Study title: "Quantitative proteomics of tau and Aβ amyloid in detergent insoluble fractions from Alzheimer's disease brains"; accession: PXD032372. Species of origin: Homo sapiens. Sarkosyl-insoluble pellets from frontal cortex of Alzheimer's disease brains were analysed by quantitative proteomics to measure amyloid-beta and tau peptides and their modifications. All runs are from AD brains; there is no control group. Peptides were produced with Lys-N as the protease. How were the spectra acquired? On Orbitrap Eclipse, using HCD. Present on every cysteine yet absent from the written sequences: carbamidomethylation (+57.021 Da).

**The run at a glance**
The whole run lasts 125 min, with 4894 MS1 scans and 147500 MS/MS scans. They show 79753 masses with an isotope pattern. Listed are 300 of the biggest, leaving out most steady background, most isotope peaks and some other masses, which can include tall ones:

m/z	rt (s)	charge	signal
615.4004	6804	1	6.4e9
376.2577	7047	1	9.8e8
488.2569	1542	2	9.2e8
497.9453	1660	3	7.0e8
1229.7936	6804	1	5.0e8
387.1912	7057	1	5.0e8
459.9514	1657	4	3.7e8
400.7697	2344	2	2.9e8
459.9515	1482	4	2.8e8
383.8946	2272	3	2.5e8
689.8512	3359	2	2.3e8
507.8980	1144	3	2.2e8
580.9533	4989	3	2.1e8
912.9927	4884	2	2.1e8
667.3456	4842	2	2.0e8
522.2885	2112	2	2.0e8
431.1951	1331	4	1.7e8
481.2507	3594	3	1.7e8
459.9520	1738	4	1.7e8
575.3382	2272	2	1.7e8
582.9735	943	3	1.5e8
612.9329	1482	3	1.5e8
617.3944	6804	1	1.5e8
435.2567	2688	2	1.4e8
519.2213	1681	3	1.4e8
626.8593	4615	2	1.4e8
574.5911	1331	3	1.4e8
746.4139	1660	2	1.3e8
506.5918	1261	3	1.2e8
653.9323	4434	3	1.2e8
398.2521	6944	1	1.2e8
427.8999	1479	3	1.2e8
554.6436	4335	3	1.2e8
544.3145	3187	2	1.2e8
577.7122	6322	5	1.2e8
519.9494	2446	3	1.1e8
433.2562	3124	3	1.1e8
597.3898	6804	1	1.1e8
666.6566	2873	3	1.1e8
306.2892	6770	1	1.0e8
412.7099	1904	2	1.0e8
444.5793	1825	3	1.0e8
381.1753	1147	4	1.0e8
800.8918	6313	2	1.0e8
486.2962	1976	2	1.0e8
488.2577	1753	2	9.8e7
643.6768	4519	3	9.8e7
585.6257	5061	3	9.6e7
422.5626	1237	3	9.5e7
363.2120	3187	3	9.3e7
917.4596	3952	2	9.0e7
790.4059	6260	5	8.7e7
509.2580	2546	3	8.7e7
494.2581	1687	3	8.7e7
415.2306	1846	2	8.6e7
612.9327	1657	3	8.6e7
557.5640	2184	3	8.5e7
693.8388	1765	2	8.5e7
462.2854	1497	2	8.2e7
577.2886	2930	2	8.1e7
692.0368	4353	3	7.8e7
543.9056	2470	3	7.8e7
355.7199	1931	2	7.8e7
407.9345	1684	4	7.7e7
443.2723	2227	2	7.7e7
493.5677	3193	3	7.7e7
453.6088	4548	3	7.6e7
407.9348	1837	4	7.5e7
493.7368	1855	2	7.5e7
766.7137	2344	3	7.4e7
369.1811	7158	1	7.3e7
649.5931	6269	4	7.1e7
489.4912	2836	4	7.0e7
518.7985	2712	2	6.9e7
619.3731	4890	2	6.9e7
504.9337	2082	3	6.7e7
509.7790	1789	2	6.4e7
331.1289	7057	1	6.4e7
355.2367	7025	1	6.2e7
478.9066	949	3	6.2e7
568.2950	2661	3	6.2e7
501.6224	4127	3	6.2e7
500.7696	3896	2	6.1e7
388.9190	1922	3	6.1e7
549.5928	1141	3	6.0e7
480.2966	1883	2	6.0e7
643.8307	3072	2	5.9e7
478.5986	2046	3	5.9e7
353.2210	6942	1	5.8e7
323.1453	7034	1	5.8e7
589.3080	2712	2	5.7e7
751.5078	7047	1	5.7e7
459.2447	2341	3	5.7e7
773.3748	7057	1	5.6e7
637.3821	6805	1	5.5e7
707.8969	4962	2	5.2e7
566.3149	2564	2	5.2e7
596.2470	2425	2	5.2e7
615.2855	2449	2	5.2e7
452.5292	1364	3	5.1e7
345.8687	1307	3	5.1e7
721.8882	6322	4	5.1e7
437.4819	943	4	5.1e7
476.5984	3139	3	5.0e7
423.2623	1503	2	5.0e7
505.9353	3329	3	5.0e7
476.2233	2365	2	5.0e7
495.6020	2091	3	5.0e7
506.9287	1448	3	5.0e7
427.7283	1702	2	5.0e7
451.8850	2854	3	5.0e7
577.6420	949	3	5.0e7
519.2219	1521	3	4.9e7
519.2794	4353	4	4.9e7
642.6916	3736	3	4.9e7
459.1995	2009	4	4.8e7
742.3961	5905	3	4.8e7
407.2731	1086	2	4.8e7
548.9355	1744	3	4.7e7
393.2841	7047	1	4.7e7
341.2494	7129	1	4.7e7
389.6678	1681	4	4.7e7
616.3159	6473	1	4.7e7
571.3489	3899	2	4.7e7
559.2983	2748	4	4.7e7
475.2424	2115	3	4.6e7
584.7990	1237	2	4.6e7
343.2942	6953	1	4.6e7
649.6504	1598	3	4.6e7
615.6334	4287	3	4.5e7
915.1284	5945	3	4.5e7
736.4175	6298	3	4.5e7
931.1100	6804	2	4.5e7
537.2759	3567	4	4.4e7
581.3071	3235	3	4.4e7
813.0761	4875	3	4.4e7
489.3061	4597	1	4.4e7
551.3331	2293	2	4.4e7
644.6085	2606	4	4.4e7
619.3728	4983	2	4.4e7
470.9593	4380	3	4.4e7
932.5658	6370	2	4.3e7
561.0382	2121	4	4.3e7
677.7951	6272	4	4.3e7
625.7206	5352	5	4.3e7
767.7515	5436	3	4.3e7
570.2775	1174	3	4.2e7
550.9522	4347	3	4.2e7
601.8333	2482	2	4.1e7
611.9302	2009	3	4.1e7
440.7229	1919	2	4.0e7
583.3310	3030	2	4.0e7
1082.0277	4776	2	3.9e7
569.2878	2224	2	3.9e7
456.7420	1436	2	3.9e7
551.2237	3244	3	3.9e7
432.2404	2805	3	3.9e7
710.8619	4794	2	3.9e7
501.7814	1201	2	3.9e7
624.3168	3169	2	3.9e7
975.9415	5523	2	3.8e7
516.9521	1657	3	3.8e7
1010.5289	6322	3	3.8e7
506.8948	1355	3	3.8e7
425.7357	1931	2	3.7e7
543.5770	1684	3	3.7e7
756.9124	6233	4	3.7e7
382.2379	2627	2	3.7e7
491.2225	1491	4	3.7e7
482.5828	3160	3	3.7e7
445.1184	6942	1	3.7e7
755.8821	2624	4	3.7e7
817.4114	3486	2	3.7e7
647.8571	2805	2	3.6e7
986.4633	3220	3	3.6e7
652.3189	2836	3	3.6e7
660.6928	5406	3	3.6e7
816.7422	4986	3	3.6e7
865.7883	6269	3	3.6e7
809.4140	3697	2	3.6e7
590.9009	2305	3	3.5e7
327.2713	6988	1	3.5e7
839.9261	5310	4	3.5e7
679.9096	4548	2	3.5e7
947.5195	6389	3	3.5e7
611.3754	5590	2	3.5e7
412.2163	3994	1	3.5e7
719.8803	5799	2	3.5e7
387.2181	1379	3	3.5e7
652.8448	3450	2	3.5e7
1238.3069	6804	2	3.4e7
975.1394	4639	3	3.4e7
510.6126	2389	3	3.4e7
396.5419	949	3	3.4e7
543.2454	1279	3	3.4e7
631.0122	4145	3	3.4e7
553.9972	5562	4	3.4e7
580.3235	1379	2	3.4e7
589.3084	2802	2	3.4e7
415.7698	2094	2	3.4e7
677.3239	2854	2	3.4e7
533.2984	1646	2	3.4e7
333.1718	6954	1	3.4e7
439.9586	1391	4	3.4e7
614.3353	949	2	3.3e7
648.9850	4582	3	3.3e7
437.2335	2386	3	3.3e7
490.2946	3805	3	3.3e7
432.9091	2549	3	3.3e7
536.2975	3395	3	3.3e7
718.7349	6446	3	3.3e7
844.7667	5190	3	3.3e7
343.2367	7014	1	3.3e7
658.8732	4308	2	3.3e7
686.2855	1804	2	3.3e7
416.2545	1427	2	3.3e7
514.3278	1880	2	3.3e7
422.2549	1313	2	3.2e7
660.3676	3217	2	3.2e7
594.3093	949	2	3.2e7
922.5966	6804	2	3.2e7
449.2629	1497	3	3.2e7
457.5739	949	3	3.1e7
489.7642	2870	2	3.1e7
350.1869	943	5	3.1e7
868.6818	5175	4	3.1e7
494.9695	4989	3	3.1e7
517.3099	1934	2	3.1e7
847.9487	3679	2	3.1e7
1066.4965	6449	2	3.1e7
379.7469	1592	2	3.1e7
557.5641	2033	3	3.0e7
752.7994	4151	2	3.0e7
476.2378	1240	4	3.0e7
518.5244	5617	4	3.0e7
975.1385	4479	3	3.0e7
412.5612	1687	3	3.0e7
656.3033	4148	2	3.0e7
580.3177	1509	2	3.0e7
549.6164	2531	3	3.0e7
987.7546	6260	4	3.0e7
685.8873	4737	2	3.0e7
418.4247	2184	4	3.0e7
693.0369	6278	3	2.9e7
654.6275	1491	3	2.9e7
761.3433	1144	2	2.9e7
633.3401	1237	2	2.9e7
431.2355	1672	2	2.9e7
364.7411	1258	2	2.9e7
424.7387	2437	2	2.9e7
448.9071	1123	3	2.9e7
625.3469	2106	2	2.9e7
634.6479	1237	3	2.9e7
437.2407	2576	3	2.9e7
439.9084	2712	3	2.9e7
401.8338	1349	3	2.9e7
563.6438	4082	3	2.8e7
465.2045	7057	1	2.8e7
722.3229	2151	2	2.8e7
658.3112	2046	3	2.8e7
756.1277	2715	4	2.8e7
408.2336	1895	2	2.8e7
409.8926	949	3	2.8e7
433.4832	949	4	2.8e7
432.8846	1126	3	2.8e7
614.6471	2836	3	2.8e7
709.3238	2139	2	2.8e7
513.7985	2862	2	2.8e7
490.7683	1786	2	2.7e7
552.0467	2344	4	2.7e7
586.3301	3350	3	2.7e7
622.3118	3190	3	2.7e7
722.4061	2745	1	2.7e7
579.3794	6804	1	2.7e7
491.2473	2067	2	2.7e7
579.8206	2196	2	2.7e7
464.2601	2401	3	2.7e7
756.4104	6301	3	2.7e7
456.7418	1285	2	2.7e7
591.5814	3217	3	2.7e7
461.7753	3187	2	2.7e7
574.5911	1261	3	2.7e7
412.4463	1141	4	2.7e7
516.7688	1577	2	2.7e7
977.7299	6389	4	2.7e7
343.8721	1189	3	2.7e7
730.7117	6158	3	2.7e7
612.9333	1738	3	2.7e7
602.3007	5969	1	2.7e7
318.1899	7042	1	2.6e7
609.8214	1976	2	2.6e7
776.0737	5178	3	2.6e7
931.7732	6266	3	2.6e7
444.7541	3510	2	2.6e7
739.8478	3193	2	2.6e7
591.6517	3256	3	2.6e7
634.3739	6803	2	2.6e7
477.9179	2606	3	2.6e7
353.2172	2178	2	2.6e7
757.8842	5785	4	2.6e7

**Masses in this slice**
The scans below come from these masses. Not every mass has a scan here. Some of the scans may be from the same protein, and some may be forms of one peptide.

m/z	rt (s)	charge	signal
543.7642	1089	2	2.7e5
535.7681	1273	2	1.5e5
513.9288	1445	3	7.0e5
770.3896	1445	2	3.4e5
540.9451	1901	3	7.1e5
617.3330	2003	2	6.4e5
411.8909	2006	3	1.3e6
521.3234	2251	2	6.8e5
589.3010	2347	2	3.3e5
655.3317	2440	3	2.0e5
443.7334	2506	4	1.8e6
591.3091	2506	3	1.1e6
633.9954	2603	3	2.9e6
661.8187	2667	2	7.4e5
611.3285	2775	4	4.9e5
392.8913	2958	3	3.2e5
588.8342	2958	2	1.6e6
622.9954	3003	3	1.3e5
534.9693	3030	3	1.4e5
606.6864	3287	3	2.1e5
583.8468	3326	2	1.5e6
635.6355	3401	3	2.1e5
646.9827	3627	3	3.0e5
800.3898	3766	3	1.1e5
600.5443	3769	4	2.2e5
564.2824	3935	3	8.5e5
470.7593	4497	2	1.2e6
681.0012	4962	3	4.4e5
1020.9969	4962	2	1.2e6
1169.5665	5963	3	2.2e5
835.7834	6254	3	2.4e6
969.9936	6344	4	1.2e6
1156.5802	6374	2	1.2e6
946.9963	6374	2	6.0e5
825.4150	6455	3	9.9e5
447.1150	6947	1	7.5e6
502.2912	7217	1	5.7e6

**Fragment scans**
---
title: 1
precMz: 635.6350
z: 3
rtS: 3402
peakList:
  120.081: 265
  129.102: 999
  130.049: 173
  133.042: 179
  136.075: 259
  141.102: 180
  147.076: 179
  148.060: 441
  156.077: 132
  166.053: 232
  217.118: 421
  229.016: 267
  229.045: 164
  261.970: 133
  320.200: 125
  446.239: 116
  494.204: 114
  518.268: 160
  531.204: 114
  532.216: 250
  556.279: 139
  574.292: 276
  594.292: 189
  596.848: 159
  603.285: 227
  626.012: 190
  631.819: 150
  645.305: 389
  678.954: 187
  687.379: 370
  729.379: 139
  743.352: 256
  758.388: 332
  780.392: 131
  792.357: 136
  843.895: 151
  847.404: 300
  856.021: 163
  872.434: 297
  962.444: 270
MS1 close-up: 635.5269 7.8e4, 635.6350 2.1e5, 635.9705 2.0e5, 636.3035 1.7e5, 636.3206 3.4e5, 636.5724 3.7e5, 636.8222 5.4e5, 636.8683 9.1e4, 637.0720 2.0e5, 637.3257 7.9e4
Top hit: KCQDLLNADCLQRAAE 0.99
Fragment annotation:
mz,ion
130.05,y1-H2O
133.04,imm C(cam)
148.06,y1
446.24,y4
532.22,b4
556.28,y5-H2O
574.29,y5
645.31,b5
687.38,y6
758.39,b6
843.90,b14++
847.40,y7
872.43,b7
962.44,y8

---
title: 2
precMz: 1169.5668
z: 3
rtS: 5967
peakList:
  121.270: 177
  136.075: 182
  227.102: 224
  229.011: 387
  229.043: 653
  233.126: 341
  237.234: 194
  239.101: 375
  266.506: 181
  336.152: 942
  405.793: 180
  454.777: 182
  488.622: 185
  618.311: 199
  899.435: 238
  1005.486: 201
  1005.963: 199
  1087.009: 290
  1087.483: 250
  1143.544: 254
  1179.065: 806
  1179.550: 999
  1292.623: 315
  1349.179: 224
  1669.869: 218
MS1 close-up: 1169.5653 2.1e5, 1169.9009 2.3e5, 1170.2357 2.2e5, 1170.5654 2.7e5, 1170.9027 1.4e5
Top hit: KENVFPGTTTRTFCGTPDYIAPEIIAYQPYG 0.60
Fragment annotation:
mz,ion
136.08,imm Y
239.10,y2
336.15,y3
899.44,b16++
1005.49,b18++
1087.01,b19++
1143.54,b20++
1179.07,b21++

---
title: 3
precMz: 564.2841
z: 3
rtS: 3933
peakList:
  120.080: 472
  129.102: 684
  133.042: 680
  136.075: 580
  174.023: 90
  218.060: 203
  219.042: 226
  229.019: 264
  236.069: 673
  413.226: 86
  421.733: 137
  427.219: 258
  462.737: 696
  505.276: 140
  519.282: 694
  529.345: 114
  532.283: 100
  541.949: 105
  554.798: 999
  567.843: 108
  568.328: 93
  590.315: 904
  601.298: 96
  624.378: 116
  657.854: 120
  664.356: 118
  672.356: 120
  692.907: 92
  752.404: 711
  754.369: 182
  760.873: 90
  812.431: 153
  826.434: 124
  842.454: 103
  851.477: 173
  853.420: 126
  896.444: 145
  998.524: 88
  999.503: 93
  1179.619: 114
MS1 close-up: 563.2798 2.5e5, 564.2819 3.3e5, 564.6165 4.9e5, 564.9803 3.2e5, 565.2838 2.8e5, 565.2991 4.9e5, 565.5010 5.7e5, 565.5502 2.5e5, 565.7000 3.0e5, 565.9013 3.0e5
Top hit: KGVTACHVALAAYLCG 0.90
Fragment annotation:
mz,ion
133.04,imm C(cam)
136.08,imm Y
218.06,y2-H2O
236.07,y2
427.22,b8++
462.74,b9++
519.28,b10++
554.80,b11++
590.32,b12++
754.37,b7
853.42,b8
1179.62,b12

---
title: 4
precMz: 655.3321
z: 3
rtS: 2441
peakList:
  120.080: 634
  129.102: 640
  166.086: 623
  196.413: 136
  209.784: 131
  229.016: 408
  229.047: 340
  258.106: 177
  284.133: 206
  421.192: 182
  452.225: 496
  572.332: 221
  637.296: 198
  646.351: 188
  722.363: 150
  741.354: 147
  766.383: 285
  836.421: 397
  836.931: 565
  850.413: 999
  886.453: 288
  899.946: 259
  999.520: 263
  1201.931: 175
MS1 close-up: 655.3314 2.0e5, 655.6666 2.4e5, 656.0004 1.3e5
Top hit: KEGHPVTSEPSRPEPAVF 0.90
Fragment annotation:
mz,ion
120.08,imm F
166.09,y1
452.23,b4
766.38,b14++
836.42,b8
850.41,b16++
899.95,b17++
999.52,y9

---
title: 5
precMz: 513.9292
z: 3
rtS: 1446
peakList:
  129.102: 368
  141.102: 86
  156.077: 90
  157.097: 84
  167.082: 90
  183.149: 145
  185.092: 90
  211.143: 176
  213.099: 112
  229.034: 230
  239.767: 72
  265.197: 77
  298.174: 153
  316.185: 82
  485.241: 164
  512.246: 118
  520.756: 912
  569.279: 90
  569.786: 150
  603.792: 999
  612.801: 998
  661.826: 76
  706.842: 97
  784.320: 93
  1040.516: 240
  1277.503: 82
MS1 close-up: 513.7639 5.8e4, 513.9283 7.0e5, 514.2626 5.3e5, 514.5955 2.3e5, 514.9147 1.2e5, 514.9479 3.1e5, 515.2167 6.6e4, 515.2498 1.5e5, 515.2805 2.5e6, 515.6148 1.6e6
Top hit: KKPGNNEGSGAPSPLS 0.90
Fragment annotation:
mz,ion
129.10,b2++
157.10,int. PS-CO
167.08,int. PS-H2O
183.15,int. PL-CO
185.09,int. PS
211.14,int. PL
298.17,y3-H2O
316.19,y3
485.24,b10++
512.25,b11-NH3++
520.76,b11++
569.28,b12++
603.79,b13-H2O++
612.80,b13++
1040.52,b11

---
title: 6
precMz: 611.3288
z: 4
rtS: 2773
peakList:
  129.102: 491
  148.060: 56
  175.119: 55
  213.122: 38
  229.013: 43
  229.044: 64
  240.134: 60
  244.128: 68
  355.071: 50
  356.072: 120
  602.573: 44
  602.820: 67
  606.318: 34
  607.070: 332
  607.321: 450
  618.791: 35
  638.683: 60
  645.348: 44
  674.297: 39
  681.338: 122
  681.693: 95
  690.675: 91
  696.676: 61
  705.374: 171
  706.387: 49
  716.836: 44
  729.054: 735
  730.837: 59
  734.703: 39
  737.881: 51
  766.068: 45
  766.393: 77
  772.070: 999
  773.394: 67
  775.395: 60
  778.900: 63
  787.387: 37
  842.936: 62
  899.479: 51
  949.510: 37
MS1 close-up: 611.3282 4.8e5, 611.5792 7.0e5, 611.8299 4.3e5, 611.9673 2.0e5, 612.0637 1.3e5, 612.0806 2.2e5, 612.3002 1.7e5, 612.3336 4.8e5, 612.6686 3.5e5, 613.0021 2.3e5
Top hit: KEKVPCILMNNTQQLRVQLE as its M+1 isotope 0.85
Fragment annotation:
mz,ion
148.06,y1
240.13,b2-H2O
606.32,y10-NH3++
607.32,b10++
778.90,b13++
842.94,b14++
899.48,b15++

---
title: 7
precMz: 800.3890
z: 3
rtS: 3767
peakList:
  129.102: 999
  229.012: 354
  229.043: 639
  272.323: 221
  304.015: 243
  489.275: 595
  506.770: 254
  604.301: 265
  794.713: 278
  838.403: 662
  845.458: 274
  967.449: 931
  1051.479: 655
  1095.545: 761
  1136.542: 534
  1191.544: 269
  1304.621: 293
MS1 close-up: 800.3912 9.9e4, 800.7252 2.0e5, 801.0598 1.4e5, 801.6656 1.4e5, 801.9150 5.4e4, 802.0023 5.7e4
Top hit: KGLSEDTTEETLKESFDGSVRA 0.90
Fragment annotation:
mz,ion
489.28,y5
604.30,y6
794.71,parent-NH3+++
838.40,y8
967.45,y9
1095.55,y10
1191.54,b11
1304.62,b12

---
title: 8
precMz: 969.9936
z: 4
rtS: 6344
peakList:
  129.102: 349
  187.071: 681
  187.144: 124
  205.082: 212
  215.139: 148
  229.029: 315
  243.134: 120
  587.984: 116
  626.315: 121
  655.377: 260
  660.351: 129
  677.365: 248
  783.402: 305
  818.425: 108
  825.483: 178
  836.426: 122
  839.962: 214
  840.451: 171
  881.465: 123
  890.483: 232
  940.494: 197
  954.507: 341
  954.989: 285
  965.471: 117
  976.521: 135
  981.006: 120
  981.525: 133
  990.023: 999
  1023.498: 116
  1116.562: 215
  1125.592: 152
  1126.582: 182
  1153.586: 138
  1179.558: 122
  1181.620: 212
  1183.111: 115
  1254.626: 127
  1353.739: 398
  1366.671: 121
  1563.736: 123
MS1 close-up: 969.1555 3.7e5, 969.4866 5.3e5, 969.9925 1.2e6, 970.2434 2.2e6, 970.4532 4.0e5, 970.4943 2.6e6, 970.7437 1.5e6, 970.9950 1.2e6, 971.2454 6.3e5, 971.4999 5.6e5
Top hit: KVAEQVGIDKGDIPDLTQAPSSLMETLEQHLNTLEG 0.90
Fragment annotation:
mz,ion
187.07,y2-H2O
187.14,int. LT-CO
205.08,y2
215.14,int. LT
243.13,int. LE
626.32,int. PDLTQA
655.38,b6
660.35,b19+++
677.37,b13++
783.40,y7
825.48,b8
839.96,b16++
881.47,b17-H2O++
890.48,b17++
940.49,b9
954.51,b18++
981.01,b19-H2O++
981.53,b19-NH3++
990.02,b19++
1116.56,b22-H2O++
1125.59,b22++
1153.59,y10
1254.63,y11
1353.74,b13
1366.67,y12-NH3

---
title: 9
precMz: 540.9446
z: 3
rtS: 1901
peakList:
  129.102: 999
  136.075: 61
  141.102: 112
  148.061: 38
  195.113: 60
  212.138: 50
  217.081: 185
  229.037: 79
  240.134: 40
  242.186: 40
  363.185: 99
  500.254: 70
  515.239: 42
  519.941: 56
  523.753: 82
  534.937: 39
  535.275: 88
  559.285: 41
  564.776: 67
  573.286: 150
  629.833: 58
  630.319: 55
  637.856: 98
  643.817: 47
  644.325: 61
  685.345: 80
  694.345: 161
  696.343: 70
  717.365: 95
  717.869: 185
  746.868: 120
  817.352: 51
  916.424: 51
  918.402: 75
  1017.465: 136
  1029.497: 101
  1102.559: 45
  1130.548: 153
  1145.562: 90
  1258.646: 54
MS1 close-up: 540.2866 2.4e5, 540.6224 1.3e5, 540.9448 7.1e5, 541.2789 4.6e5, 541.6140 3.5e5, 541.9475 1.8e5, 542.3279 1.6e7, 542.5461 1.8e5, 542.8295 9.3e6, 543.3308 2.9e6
Top hit: KTVEMRDGEVIKES 0.90
Fragment annotation:
mz,ion
212.14,b2-H2O
217.08,y2-H2O
363.19,y3
515.24,b9-NH3++
523.75,b9++
534.94,parent-H2O+++
535.28,parent-NH3+++
564.78,b10-NH3++
573.29,b10++
629.83,b11++
696.34,y12++
746.87,y13++
1145.56,b10
1258.65,b11

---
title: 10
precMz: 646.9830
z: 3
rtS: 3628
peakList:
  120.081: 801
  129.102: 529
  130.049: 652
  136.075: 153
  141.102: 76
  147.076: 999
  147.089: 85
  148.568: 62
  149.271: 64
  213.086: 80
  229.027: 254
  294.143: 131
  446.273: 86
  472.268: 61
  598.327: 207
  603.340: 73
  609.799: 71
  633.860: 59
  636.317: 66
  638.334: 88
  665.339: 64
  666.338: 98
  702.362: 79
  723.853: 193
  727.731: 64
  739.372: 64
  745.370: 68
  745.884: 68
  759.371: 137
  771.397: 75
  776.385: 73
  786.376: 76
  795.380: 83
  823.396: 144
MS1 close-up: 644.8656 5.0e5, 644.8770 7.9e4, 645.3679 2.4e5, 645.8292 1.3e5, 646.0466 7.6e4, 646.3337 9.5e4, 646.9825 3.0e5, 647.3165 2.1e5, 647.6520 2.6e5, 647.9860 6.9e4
Top hit: KGFIKDCPSGQLDAAGFQ 0.90
Fragment annotation:
mz,ion
120.08,imm F
130.05,y1-NH3
147.08,y1
294.14,y2
446.27,b4
609.80,b11++
666.34,b12++
723.85,b13++
759.37,b14++
786.38,b15-NH3++
823.40,b16++

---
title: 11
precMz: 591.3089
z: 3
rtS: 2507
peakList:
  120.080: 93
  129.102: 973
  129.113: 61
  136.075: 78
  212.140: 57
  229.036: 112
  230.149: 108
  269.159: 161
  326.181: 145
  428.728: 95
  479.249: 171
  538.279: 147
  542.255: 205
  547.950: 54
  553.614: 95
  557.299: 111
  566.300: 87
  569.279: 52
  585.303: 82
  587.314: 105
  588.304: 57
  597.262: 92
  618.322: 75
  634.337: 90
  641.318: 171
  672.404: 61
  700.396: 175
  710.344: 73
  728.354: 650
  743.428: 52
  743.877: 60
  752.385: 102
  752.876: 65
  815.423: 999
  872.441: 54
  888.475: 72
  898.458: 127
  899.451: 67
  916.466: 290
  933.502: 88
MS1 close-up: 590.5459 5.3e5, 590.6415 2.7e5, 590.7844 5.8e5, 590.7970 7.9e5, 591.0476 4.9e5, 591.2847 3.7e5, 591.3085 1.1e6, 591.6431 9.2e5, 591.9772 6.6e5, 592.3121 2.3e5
Top hit: IRETSLDTKSVSEGHL 0.99
Fragment annotation:
mz,ion
129.11,imm R
212.14,int. TK-H2O
230.15,int. TK
269.16,y2
326.18,y3
428.73,y8++
479.25,y9++
542.26,y5
553.61,y15+++
557.30,b10-H2O++
566.30,b10++
585.30,parent-H2O+++
587.31,b5
641.32,y6
672.40,a6
700.40,b6
710.34,y7-H2O
728.35,y7
743.88,b14-NH3++
752.39,b14++
815.42,b7
888.48,a8
898.46,b8-H2O
899.45,b8-NH3
916.47,b8

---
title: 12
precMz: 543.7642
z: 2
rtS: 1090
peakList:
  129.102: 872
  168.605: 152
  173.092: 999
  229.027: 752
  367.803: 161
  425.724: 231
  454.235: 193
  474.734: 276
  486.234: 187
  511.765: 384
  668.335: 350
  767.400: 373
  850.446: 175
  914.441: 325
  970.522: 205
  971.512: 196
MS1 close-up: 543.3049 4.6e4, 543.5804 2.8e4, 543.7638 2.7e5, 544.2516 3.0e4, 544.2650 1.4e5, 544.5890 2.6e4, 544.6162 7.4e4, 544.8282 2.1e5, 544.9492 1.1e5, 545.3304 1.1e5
Top hit: KATTHEVM(ox)GP 0.90
Fragment annotation:
mz,ion
173.09,y2
486.23,b9++
511.77,parent-CH4SO++
668.34,b6
767.40,b7
850.45,b8-CH4SO
914.44,b8

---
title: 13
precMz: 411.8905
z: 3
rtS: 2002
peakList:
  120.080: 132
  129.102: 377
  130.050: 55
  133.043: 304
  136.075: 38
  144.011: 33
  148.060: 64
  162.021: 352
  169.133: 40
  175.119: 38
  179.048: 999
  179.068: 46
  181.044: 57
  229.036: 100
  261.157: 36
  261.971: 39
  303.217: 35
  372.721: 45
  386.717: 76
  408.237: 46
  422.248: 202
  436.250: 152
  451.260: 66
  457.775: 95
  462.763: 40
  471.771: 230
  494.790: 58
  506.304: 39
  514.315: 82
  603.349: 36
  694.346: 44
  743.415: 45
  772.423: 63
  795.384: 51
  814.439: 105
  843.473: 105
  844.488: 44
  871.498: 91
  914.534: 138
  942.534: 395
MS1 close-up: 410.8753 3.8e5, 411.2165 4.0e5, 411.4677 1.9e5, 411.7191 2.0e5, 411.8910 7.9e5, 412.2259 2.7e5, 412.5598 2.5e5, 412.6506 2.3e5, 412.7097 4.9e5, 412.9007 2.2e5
Top hit: KSLSREAVAIC 0.90
Fragment annotation:
mz,ion
133.04,imm C(cam)
179.05,y1
386.72,b7++
436.25,b8++
462.76,b9-H2O++
471.77,b9++
772.42,b7
871.50,b8
914.53,a9
942.53,b9

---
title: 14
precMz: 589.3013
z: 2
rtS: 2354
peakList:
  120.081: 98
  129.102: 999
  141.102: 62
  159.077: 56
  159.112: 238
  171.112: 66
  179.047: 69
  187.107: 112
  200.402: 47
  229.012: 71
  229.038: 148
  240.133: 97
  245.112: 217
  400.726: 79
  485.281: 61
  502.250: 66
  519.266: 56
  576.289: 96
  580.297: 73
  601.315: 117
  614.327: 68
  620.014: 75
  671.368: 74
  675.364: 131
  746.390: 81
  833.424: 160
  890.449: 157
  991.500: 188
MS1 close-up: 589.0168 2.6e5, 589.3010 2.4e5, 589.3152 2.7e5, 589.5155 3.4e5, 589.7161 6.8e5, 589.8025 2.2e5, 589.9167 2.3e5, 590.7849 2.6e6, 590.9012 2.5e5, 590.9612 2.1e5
Top hit: SVTGSAVARAVC 0.99
Fragment annotation:
mz,ion
159.11,a2
179.05,y1
187.11,b2
576.29,y5
580.30,parent-H2O++
675.36,y6
746.39,y7
833.42,y8
890.45,y9
991.50,y10

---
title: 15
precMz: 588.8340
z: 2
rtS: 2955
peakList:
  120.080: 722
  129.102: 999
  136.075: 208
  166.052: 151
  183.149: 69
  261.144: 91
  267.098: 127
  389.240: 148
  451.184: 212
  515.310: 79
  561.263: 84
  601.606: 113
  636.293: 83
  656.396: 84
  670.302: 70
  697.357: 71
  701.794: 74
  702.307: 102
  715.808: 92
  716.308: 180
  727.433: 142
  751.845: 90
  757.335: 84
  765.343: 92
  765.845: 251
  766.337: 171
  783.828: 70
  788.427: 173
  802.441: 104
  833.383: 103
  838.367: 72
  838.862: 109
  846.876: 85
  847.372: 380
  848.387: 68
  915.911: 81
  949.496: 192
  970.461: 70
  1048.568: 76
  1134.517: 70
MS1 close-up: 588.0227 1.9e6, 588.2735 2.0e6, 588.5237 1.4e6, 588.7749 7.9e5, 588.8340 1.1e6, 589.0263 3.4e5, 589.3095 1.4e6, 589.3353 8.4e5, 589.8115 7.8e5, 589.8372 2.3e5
Top hit: KVFGNEIKLE 0.99
Fragment annotation:
mz,ion
120.08,imm F
261.14,y2
389.24,y3
515.31,b9++
788.43,b7
802.44,y7
949.50,y8
1048.57,y9

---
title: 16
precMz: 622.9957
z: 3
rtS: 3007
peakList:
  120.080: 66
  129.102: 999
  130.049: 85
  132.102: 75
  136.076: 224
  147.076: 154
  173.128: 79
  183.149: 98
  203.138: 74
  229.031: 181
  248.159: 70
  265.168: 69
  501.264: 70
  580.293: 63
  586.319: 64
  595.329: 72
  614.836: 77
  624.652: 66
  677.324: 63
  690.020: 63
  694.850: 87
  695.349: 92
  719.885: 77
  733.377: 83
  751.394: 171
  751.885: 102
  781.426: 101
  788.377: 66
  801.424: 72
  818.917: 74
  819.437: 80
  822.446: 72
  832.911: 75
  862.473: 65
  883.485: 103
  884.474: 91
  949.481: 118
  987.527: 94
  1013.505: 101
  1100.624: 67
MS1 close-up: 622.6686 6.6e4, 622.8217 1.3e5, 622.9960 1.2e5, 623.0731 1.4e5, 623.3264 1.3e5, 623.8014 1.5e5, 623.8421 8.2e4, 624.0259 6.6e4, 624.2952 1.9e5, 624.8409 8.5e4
Top hit: KVM(ox)LAERRGSDELYAI 0.90
Fragment annotation:
mz,ion
132.10,y1
136.08,imm Y
203.14,y2
580.29,y15+++
694.85,b12++
695.35,b12++ M+1
751.39,b13++

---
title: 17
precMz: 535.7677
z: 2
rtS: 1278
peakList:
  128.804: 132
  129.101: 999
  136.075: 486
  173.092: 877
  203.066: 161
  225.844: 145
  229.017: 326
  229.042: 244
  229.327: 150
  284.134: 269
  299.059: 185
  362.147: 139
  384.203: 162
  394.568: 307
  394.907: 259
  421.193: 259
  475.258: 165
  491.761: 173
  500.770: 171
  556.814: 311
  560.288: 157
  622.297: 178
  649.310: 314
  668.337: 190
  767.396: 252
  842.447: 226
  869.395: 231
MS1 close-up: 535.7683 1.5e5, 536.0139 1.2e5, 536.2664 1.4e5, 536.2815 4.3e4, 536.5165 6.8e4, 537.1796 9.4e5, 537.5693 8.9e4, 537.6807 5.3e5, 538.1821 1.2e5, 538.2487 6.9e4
Compared with scan 12, this peptide measures about 15.99 Da lighter. Recurring here: that scan's b6, b7 and y2.
Top hit: KATTHEVMGP 0.90
Fragment annotation:
mz,ion
173.09,y2
384.20,b7++
668.34,b6
767.40,b7

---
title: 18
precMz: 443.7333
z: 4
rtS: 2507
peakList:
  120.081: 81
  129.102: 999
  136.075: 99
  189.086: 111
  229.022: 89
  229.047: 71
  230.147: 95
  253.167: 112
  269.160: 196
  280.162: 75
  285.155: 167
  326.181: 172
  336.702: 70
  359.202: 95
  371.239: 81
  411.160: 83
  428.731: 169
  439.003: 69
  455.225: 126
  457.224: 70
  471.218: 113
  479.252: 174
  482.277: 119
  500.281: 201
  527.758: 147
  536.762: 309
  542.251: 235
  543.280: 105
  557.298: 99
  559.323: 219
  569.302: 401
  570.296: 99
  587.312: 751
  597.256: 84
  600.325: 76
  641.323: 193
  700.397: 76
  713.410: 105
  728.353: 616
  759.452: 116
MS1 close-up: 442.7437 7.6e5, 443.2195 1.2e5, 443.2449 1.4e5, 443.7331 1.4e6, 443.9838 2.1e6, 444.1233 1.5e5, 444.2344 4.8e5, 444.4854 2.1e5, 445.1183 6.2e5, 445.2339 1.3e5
Same neutral mass as scan 11, at another charge and at about the same time. The peaks in common include scan 11's b6, y2, y3, y5, y6, y7, y8++ and y9++.
Top hit: IRETSLDTKSVSEGHL 0.99
Fragment annotation:
mz,ion
189.09,int. TS
230.15,int. TK
253.17,b2-NH3
269.16,y2
285.16,b5-H2O++
326.18,y3
371.24,a3
411.16,int. SEGH
428.73,y8++
455.23,y4
479.25,y9++
500.28,b4
527.76,y10-H2O++
536.76,y10++
542.25,y5
557.30,b10-H2O++
569.30,b5-H2O
587.31,b5
641.32,y6
700.40,b6
728.35,y7

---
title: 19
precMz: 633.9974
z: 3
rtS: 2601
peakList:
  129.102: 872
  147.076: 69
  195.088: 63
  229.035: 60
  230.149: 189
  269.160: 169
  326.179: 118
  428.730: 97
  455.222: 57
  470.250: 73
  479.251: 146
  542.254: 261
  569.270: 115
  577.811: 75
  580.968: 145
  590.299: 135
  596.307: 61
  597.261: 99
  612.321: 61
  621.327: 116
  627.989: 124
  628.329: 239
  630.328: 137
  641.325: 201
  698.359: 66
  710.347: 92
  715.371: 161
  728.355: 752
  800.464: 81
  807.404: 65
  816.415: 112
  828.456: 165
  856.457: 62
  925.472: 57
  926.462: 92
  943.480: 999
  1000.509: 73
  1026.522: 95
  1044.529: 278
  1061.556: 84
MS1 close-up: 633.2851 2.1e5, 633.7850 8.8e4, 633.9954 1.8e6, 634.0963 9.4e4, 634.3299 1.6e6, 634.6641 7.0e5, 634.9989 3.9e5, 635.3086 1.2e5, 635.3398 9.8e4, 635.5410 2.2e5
Relative to scan 11, the neutral mass is about 128.07 Da heavier. Recurring here: scan 11's y2, y3, y5, y6, y7, y8++ and y9++. Moved by the same mass, divided by the ion's charge: scan 11's b5 to 715.37 (b6 here), b6 to 828.46 (b7 here), b7 to 943.48 (b8 here), b8 to 1044.53 (b9 here), b10++ to 630.33 (b11++ here).
Top hit: QIRETSLDTKSVSEGHL 0.99
Fragment annotation:
mz,ion
195.09,int. GH
230.15,int. TK
269.16,y2
326.18,y3
428.73,y8++
455.22,y4
470.25,y9-H2O++
479.25,y9++
542.25,y5
577.81,b10-H2O++
621.33,b11-H2O++
627.99,parent-H2O+++
628.33,parent-H2O+++ M+1
630.33,b11++
641.33,y6
710.35,y7-H2O
715.37,b6
728.36,y7
800.46,a7
807.40,b15-H2O++
816.42,b15++
828.46,b7
856.46,y8
925.47,b8-H2O
926.46,b8-NH3
943.48,b8
1026.52,b9-H2O
1044.53,b9

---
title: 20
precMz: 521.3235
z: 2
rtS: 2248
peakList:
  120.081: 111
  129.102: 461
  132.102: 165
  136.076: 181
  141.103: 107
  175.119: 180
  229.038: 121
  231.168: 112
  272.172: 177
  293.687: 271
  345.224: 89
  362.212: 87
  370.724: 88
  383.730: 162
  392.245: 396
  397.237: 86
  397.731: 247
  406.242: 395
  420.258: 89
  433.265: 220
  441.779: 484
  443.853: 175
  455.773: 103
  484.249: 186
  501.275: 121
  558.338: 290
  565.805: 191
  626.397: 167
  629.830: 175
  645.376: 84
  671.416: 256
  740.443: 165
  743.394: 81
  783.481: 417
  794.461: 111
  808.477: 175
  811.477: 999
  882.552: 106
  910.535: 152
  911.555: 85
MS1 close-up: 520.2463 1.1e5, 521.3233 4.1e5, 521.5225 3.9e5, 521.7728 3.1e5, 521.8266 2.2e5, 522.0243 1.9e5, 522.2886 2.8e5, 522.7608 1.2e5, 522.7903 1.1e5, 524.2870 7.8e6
Top hit: KRLVENAVL 0.85
Fragment annotation:
mz,ion
132.10,y1
231.17,y2
362.21,b6-NH3++
370.72,b6++
397.24,b7-H2O++
397.73,b7-NH3++
406.24,b7++
455.77,b8++
626.40,b5
740.44,b6
783.48,a7
811.48,b7
882.55,a8
910.54,b8
Another precursor seems to contribute: KRSELEEQQM(ox)HLNVGLR (4+, m/z 521.52): y1 175.12, y3 345.22, b4 501.28, y5 558.34, y6 671.42, y7 808.48

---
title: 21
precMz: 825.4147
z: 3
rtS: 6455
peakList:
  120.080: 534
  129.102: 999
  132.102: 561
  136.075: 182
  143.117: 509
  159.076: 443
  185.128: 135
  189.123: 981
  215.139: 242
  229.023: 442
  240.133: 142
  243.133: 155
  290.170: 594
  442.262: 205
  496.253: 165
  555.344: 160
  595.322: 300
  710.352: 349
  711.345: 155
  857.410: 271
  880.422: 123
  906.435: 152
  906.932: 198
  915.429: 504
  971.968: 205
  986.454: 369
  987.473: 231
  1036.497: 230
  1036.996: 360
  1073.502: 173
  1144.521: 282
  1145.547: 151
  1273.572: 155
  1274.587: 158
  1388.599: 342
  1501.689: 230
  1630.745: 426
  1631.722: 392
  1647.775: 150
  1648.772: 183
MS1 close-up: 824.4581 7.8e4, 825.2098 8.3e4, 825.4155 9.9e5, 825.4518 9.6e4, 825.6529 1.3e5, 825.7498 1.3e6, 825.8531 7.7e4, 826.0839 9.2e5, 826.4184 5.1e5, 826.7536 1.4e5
Top hit: KFGYVDFESAEDLEKALELTGL 0.99
Fragment annotation:
mz,ion
120.08,imm F
132.10,y1
136.08,imm Y
159.08,int. SA
185.13,int. AL
189.12,y2
215.14,int. LT
243.13,int. LE
290.17,y3
442.26,int. LEKA
496.25,b4
595.32,b5
710.35,b6
857.41,b7
906.44,b16-H2O++
906.93,b16-NH3++
915.43,b16++
971.97,b17++
986.45,b8
1036.50,b18++
1037.00,b18++ M+1
1073.50,b9
1144.52,b10
1273.57,b11
1388.60,b12
1501.69,b13
1630.75,b14

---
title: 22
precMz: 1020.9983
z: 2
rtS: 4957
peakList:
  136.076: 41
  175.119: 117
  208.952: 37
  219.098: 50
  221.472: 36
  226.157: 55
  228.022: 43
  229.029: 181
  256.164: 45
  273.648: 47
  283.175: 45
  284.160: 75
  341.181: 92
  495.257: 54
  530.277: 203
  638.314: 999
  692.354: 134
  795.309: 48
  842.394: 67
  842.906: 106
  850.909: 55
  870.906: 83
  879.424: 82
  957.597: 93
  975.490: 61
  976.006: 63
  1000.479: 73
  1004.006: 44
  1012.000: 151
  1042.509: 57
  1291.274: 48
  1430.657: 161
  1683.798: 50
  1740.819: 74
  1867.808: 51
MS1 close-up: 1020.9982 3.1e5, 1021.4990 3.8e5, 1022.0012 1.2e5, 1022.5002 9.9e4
Top hit: (ac)-AGLGPGVGDSEGGPRPLFCR 0.90
Fragment annotation:
mz,ion
175.12,y1
256.16,a3
284.16,b3
341.18,b4
495.26,b6
638.31,y11++
692.35,y5
842.39,y16-NH3++
850.91,y16++
870.91,y17-NH3++
879.42,y17++
1012.00,parent-H2O++
1042.51,y9-NH3
1430.66,y13-NH3
1683.80,y16-NH3
1740.82,y17-NH3

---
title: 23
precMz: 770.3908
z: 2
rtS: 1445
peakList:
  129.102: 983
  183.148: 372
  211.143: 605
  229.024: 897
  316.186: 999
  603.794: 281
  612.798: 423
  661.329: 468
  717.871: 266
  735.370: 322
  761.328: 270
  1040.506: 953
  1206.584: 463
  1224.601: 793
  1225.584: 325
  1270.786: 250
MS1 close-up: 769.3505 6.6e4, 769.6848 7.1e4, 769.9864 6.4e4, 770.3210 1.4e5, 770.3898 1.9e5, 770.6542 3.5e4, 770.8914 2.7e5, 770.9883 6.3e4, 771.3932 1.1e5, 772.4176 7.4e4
The same neutral mass as scan 5, in a different charge state and at about the same time. The peaks in common include scan 5's b11, b13++ and y3.
Top hit: KKPGNNEGSGAPSPLS 0.90
Fragment annotation:
mz,ion
183.15,int. PL-CO
211.14,int. PL
316.19,y3
603.79,b13-H2O++
612.80,b13++
661.33,b14++
717.87,b15++
1040.51,b11
1206.58,b13-H2O
1224.60,b13

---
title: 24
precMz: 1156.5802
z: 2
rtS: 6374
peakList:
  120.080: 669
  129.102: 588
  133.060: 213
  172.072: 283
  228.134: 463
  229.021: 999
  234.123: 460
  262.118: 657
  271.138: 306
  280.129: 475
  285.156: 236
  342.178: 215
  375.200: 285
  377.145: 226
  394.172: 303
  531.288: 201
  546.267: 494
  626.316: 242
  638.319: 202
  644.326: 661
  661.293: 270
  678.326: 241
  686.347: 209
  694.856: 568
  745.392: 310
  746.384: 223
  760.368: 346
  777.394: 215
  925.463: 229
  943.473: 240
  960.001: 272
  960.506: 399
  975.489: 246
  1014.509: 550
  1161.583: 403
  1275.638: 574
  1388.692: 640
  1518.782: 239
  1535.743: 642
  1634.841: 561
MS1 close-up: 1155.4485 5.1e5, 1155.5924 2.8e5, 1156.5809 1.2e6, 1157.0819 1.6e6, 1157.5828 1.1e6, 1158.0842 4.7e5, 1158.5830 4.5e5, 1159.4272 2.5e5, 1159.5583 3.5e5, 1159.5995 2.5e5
Top hit: KVEGTEPTTAFNLFVGNLNFN 0.99
Fragment annotation:
mz,ion
120.08,imm F
133.06,y1
172.07,int. GN
228.13,int. NL
262.12,y2-H2O
271.14,int. VGN
280.13,y2
285.16,int. GNL
342.18,int. NLN
375.20,int. FNL
377.15,y3-NH3
394.17,y3
626.32,b6-H2O
638.32,b12++
644.33,b6
661.29,y6-NH3
678.33,y6
686.35,b13-NH3++
694.86,b13++
760.37,y7-NH3
777.39,y7
925.46,b9-H2O
943.47,b9
960.00,b18++
960.51,b18++ M+1
1014.51,b10
1161.58,b11
1388.69,b13
1634.84,b15

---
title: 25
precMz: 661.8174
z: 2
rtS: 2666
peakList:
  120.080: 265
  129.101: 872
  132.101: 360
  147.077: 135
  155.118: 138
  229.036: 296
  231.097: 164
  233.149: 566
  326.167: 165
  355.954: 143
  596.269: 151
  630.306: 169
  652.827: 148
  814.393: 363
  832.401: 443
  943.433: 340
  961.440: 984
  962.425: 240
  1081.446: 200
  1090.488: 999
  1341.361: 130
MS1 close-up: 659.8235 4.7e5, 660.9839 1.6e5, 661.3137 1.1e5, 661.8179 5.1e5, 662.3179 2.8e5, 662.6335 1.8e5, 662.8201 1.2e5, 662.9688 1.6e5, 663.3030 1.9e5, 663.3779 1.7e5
Top hit: KGLSEDTTEETL 0.90
Fragment annotation:
mz,ion
132.10,y1
231.10,int. TE
233.15,y2
596.27,b11++
630.31,b6
814.39,b8-H2O
832.40,b8
943.43,b9-H2O
961.44,b9
1090.49,b10

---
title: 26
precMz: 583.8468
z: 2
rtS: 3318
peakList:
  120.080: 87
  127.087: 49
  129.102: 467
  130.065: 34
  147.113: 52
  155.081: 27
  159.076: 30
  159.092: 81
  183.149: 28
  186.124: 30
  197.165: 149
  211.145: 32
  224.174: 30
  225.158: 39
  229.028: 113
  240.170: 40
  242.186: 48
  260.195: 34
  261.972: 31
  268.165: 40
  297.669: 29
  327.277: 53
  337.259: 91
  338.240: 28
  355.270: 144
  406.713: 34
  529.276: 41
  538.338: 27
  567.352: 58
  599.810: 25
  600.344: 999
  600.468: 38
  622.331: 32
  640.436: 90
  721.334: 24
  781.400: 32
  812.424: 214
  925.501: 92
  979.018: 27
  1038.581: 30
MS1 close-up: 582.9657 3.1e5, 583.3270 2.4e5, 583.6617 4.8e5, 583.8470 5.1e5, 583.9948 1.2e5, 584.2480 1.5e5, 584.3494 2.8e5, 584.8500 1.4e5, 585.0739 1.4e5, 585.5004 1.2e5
Top hit: KLIPDPRNLT 0.90
Fragment annotation:
mz,ion
183.15,int. IP-CO
211.15,int. IP
224.17,b2-H2O
225.16,b2-NH3
242.19,b2
327.28,a3
337.26,b3-H2O
338.24,b3-NH3
355.27,b3
406.71,y7++
567.35,b5
600.34,y5
812.42,y7
925.50,y8
1038.58,y9

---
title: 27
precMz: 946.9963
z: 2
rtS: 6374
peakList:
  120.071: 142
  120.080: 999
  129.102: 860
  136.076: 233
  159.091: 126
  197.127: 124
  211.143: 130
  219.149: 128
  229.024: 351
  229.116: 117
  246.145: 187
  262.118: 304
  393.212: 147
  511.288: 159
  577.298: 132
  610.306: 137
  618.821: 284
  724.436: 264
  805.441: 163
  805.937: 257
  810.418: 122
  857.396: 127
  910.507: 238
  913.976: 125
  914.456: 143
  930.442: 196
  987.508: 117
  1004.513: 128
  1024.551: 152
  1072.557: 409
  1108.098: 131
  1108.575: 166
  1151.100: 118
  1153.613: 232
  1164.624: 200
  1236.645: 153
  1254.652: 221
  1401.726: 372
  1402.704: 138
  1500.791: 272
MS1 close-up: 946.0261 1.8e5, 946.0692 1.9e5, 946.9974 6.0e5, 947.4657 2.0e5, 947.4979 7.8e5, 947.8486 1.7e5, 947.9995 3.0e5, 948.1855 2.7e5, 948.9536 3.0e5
Top hit: KATLNPVWNETFVFNL 0.99
Fragment annotation:
mz,ion
120.08,imm F
159.09,imm W
197.13,int. PV
229.12,y2-NH3
246.15,y2
262.12,int. FN
393.21,y3
511.29,b5-NH3
577.30,b10++
618.82,b11-H2O++
724.44,b7
910.51,b8
1024.55,b9
1153.61,b10
1236.65,b11-H2O
1254.65,b11
1401.73,b12
1500.79,b13

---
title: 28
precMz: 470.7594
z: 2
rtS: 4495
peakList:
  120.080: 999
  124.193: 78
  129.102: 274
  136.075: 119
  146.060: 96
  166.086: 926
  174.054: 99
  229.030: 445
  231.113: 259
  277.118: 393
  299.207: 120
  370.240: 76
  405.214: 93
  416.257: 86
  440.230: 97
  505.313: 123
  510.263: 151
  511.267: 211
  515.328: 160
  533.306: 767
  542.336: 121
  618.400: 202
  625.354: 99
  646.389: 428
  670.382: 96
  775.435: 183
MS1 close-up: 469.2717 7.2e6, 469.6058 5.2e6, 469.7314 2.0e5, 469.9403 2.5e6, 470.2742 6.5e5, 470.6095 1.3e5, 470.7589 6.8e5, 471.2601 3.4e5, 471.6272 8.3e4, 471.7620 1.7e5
Top hit: KGIAYIEF 0.99
Fragment annotation:
mz,ion
120.08,imm F
136.08,imm Y
166.09,y1
277.12,y2-H2O
299.21,b3
370.24,b4
405.21,int. GIAY
505.31,a5
533.31,b5
646.39,b6
775.44,b7

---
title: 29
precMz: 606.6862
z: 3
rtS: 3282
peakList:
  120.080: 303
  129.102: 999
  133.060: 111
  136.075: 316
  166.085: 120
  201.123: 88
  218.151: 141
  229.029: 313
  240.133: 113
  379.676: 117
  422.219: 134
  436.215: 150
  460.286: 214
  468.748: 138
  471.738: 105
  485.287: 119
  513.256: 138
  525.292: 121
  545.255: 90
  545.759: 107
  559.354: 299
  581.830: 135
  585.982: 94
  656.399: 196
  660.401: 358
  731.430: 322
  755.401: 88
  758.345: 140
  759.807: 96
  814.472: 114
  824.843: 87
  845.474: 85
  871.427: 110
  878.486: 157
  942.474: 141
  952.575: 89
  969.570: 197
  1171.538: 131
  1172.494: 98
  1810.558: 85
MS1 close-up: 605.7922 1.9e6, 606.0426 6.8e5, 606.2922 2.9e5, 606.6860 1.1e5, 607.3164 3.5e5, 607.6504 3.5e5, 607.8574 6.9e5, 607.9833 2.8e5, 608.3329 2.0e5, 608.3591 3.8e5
Top hit: KTLAEHQQLIPLVEKA 0.90
Fragment annotation:
mz,ion
201.12,y2-NH3
218.15,y2
468.75,b8++
525.29,b9++
559.35,y5
581.83,b10++
656.40,y6
845.47,y15++

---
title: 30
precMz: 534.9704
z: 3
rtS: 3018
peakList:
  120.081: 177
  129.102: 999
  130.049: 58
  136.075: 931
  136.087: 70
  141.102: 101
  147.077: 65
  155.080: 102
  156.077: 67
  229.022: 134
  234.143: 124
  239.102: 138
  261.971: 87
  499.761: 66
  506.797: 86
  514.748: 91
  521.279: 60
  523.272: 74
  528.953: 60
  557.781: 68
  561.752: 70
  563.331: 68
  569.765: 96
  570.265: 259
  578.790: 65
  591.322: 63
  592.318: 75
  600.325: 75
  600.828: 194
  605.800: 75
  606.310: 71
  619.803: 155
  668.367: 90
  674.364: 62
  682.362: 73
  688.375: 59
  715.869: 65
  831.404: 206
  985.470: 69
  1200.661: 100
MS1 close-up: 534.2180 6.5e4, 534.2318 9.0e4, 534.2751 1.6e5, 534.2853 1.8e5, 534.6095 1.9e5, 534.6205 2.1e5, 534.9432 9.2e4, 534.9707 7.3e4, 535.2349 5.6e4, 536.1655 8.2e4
Top hit: KIRTAVGSAQLLM(ox)AQ 0.60
Fragment annotation:
mz,ion
130.05,y1-NH3
147.08,y1
506.80,b10++
563.33,b11++
591.32,y5

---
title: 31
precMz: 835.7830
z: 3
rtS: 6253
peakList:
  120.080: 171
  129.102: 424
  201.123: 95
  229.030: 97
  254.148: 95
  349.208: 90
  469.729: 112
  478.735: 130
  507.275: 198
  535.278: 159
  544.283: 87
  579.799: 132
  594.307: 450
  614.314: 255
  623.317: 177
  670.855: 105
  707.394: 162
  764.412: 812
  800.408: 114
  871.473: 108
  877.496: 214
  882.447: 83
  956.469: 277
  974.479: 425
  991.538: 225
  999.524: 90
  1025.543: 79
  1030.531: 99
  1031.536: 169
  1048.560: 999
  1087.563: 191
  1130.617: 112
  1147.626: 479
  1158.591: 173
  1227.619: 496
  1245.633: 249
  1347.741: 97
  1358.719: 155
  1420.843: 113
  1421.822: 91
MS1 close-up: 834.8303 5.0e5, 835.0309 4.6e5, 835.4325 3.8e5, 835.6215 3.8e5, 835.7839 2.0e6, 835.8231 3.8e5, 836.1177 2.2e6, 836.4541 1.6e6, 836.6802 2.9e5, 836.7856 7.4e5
Top hit: KALGSDLDSSLASLVGNLGISGTTTK 0.99
Fragment annotation:
mz,ion
129.10,y1-H2O
201.12,int. SL
349.21,y3
478.74,b10-H2O++
507.28,y5
535.28,b11-H2O++
544.28,b11++
579.80,b12++
594.31,y6
614.31,b13-H2O++
623.32,b13++
670.86,b14-H2O++
707.39,y7
764.41,y8
800.41,b8
871.47,b18++
877.50,y9
956.47,b10-H2O
974.48,b10
991.54,y10
1031.54,y11-NH3
1048.56,y11
1087.56,b11
1130.62,y12-NH3
1147.63,y12
1158.59,b12
1227.62,b13-H2O
1245.63,b13
1347.74,y14
1358.72,b14

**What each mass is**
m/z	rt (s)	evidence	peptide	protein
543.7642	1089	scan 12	KATTHEVM(ox)GP	SNAP91
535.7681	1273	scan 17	KATTHEVMGP	SNAP91
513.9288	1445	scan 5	KKPGNNEGSGAPSPLS	SNAP91
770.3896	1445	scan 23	KKPGNNEGSGAPSPLS	SNAP91
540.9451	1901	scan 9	KTVEMRDGEVIKES	GFAP
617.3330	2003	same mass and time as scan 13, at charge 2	KSLSREAVAIC	PRKCG
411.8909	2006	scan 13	KSLSREAVAIC	PRKCG
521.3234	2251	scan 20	KRLVENAVL	AKAP7
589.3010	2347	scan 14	SVTGSAVARAVC	SNAP91
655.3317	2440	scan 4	KEGHPVTSEPSRPEPAVF	TST
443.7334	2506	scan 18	IRETSLDTKSVSEGHL	GFAP
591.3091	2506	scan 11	IRETSLDTKSVSEGHL	GFAP
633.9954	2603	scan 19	QIRETSLDTKSVSEGHL	GFAP
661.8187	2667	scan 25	KGLSEDTTEETL	NCL
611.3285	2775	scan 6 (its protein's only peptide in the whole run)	KEKVPCILMNNTQQLRVQLE as its M+1 isotope	UNC13A (rests on one peptide)
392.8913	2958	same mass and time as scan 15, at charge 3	KVFGNEIKLE	NCL
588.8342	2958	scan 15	KVFGNEIKLE	NCL
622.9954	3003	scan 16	KVM(ox)LAERRGSDELYAI	PRKCG
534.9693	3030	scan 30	KIRTAVGSAQLLM(ox)AQ (uncertain)	DLGAP1 (or a close relative), if the peptide is right
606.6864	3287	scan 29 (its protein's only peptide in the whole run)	KTLAEHQQLIPLVEKA	UCHL5 (rests on one peptide)
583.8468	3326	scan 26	KLIPDPRNLT	PRKCG
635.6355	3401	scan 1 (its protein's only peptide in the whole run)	KCQDLLNADCLQRAAE	UNC13A (or a close relative) (rests on one peptide)
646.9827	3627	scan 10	KGFIKDCPSGQLDAAGFQ	NCS1
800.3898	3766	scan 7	KGLSEDTTEETLKESFDGSVRA	NCL
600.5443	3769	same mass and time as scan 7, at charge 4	KGLSEDTTEETLKESFDGSVRA	NCL
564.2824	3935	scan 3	KGVTACHVALAAYLCG	TST
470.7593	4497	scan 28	KGIAYIEF	NCL
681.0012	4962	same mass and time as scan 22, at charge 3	(ac)-AGLGPGVGDSEGGPRPLFCR	PRKCG
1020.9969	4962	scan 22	(ac)-AGLGPGVGDSEGGPRPLFCR	PRKCG
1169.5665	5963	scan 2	KENVFPGTTTRTFCGTPDYIAPEIIAYQPYG (uncertain)	PRKCG, if the peptide is right
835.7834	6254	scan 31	KALGSDLDSSLASLVGNLGISGTTTK	SNAP91
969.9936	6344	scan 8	KVAEQVGIDKGDIPDLTQAPSSLMETLEQHLNTLEG	SNAP91
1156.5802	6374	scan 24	KVEGTEPTTAFNLFVGNLNFN	NCL
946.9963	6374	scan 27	KATLNPVWNETFVFNL	PRKCG
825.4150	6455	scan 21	KFGYVDFESAEDLEKALELTGL	NCL
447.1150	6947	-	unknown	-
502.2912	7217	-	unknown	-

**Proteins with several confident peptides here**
- Scans 1 and 6: 2 peptides of Protein unc-13 homolog A (UNC13A, Q9UPW8). These scans cover residues 594-609 and 1248-1267 of its 1703 residues. 1 of the peptides could also come from a close relative.
- Scans 3 and 4: 2 peptides of Thiosulfate sulfurtransferase (TST, Q16762). These scans cover residues 136-153 and 250-265 of its 297 residues.
- Scans 5, 8, 12, 14, 17, 23 and 31: 5 peptides of Clathrin coat assembly protein AP180 (SNAP91, O60641). These scans cover residues 16-37, 252-303 and 751-776 of its 907 residues.
- Scans 7, 15, 21, 24, 25 and 28: 6 peptides of Nucleolin (NCL, P19338). These scans cover residues 297-317, 348-379, 429-436 and 577-598 of its 710 residues.
- Scans 9, 11, 18 and 19: 3 peptides of Glial fibrillary acidic protein (GFAP, P14136). These scans cover residues 388-404 and 411-424 of its 432 residues.
- Scans 13, 16, 22, 26 and 27: 5 peptides of Protein kinase C gamma type (PRKCG, P05129). These scans cover residues 2-21, 199-208, 216-231, 364-379 and 576-586 of its 697 residues. Scan 2 may belong here too.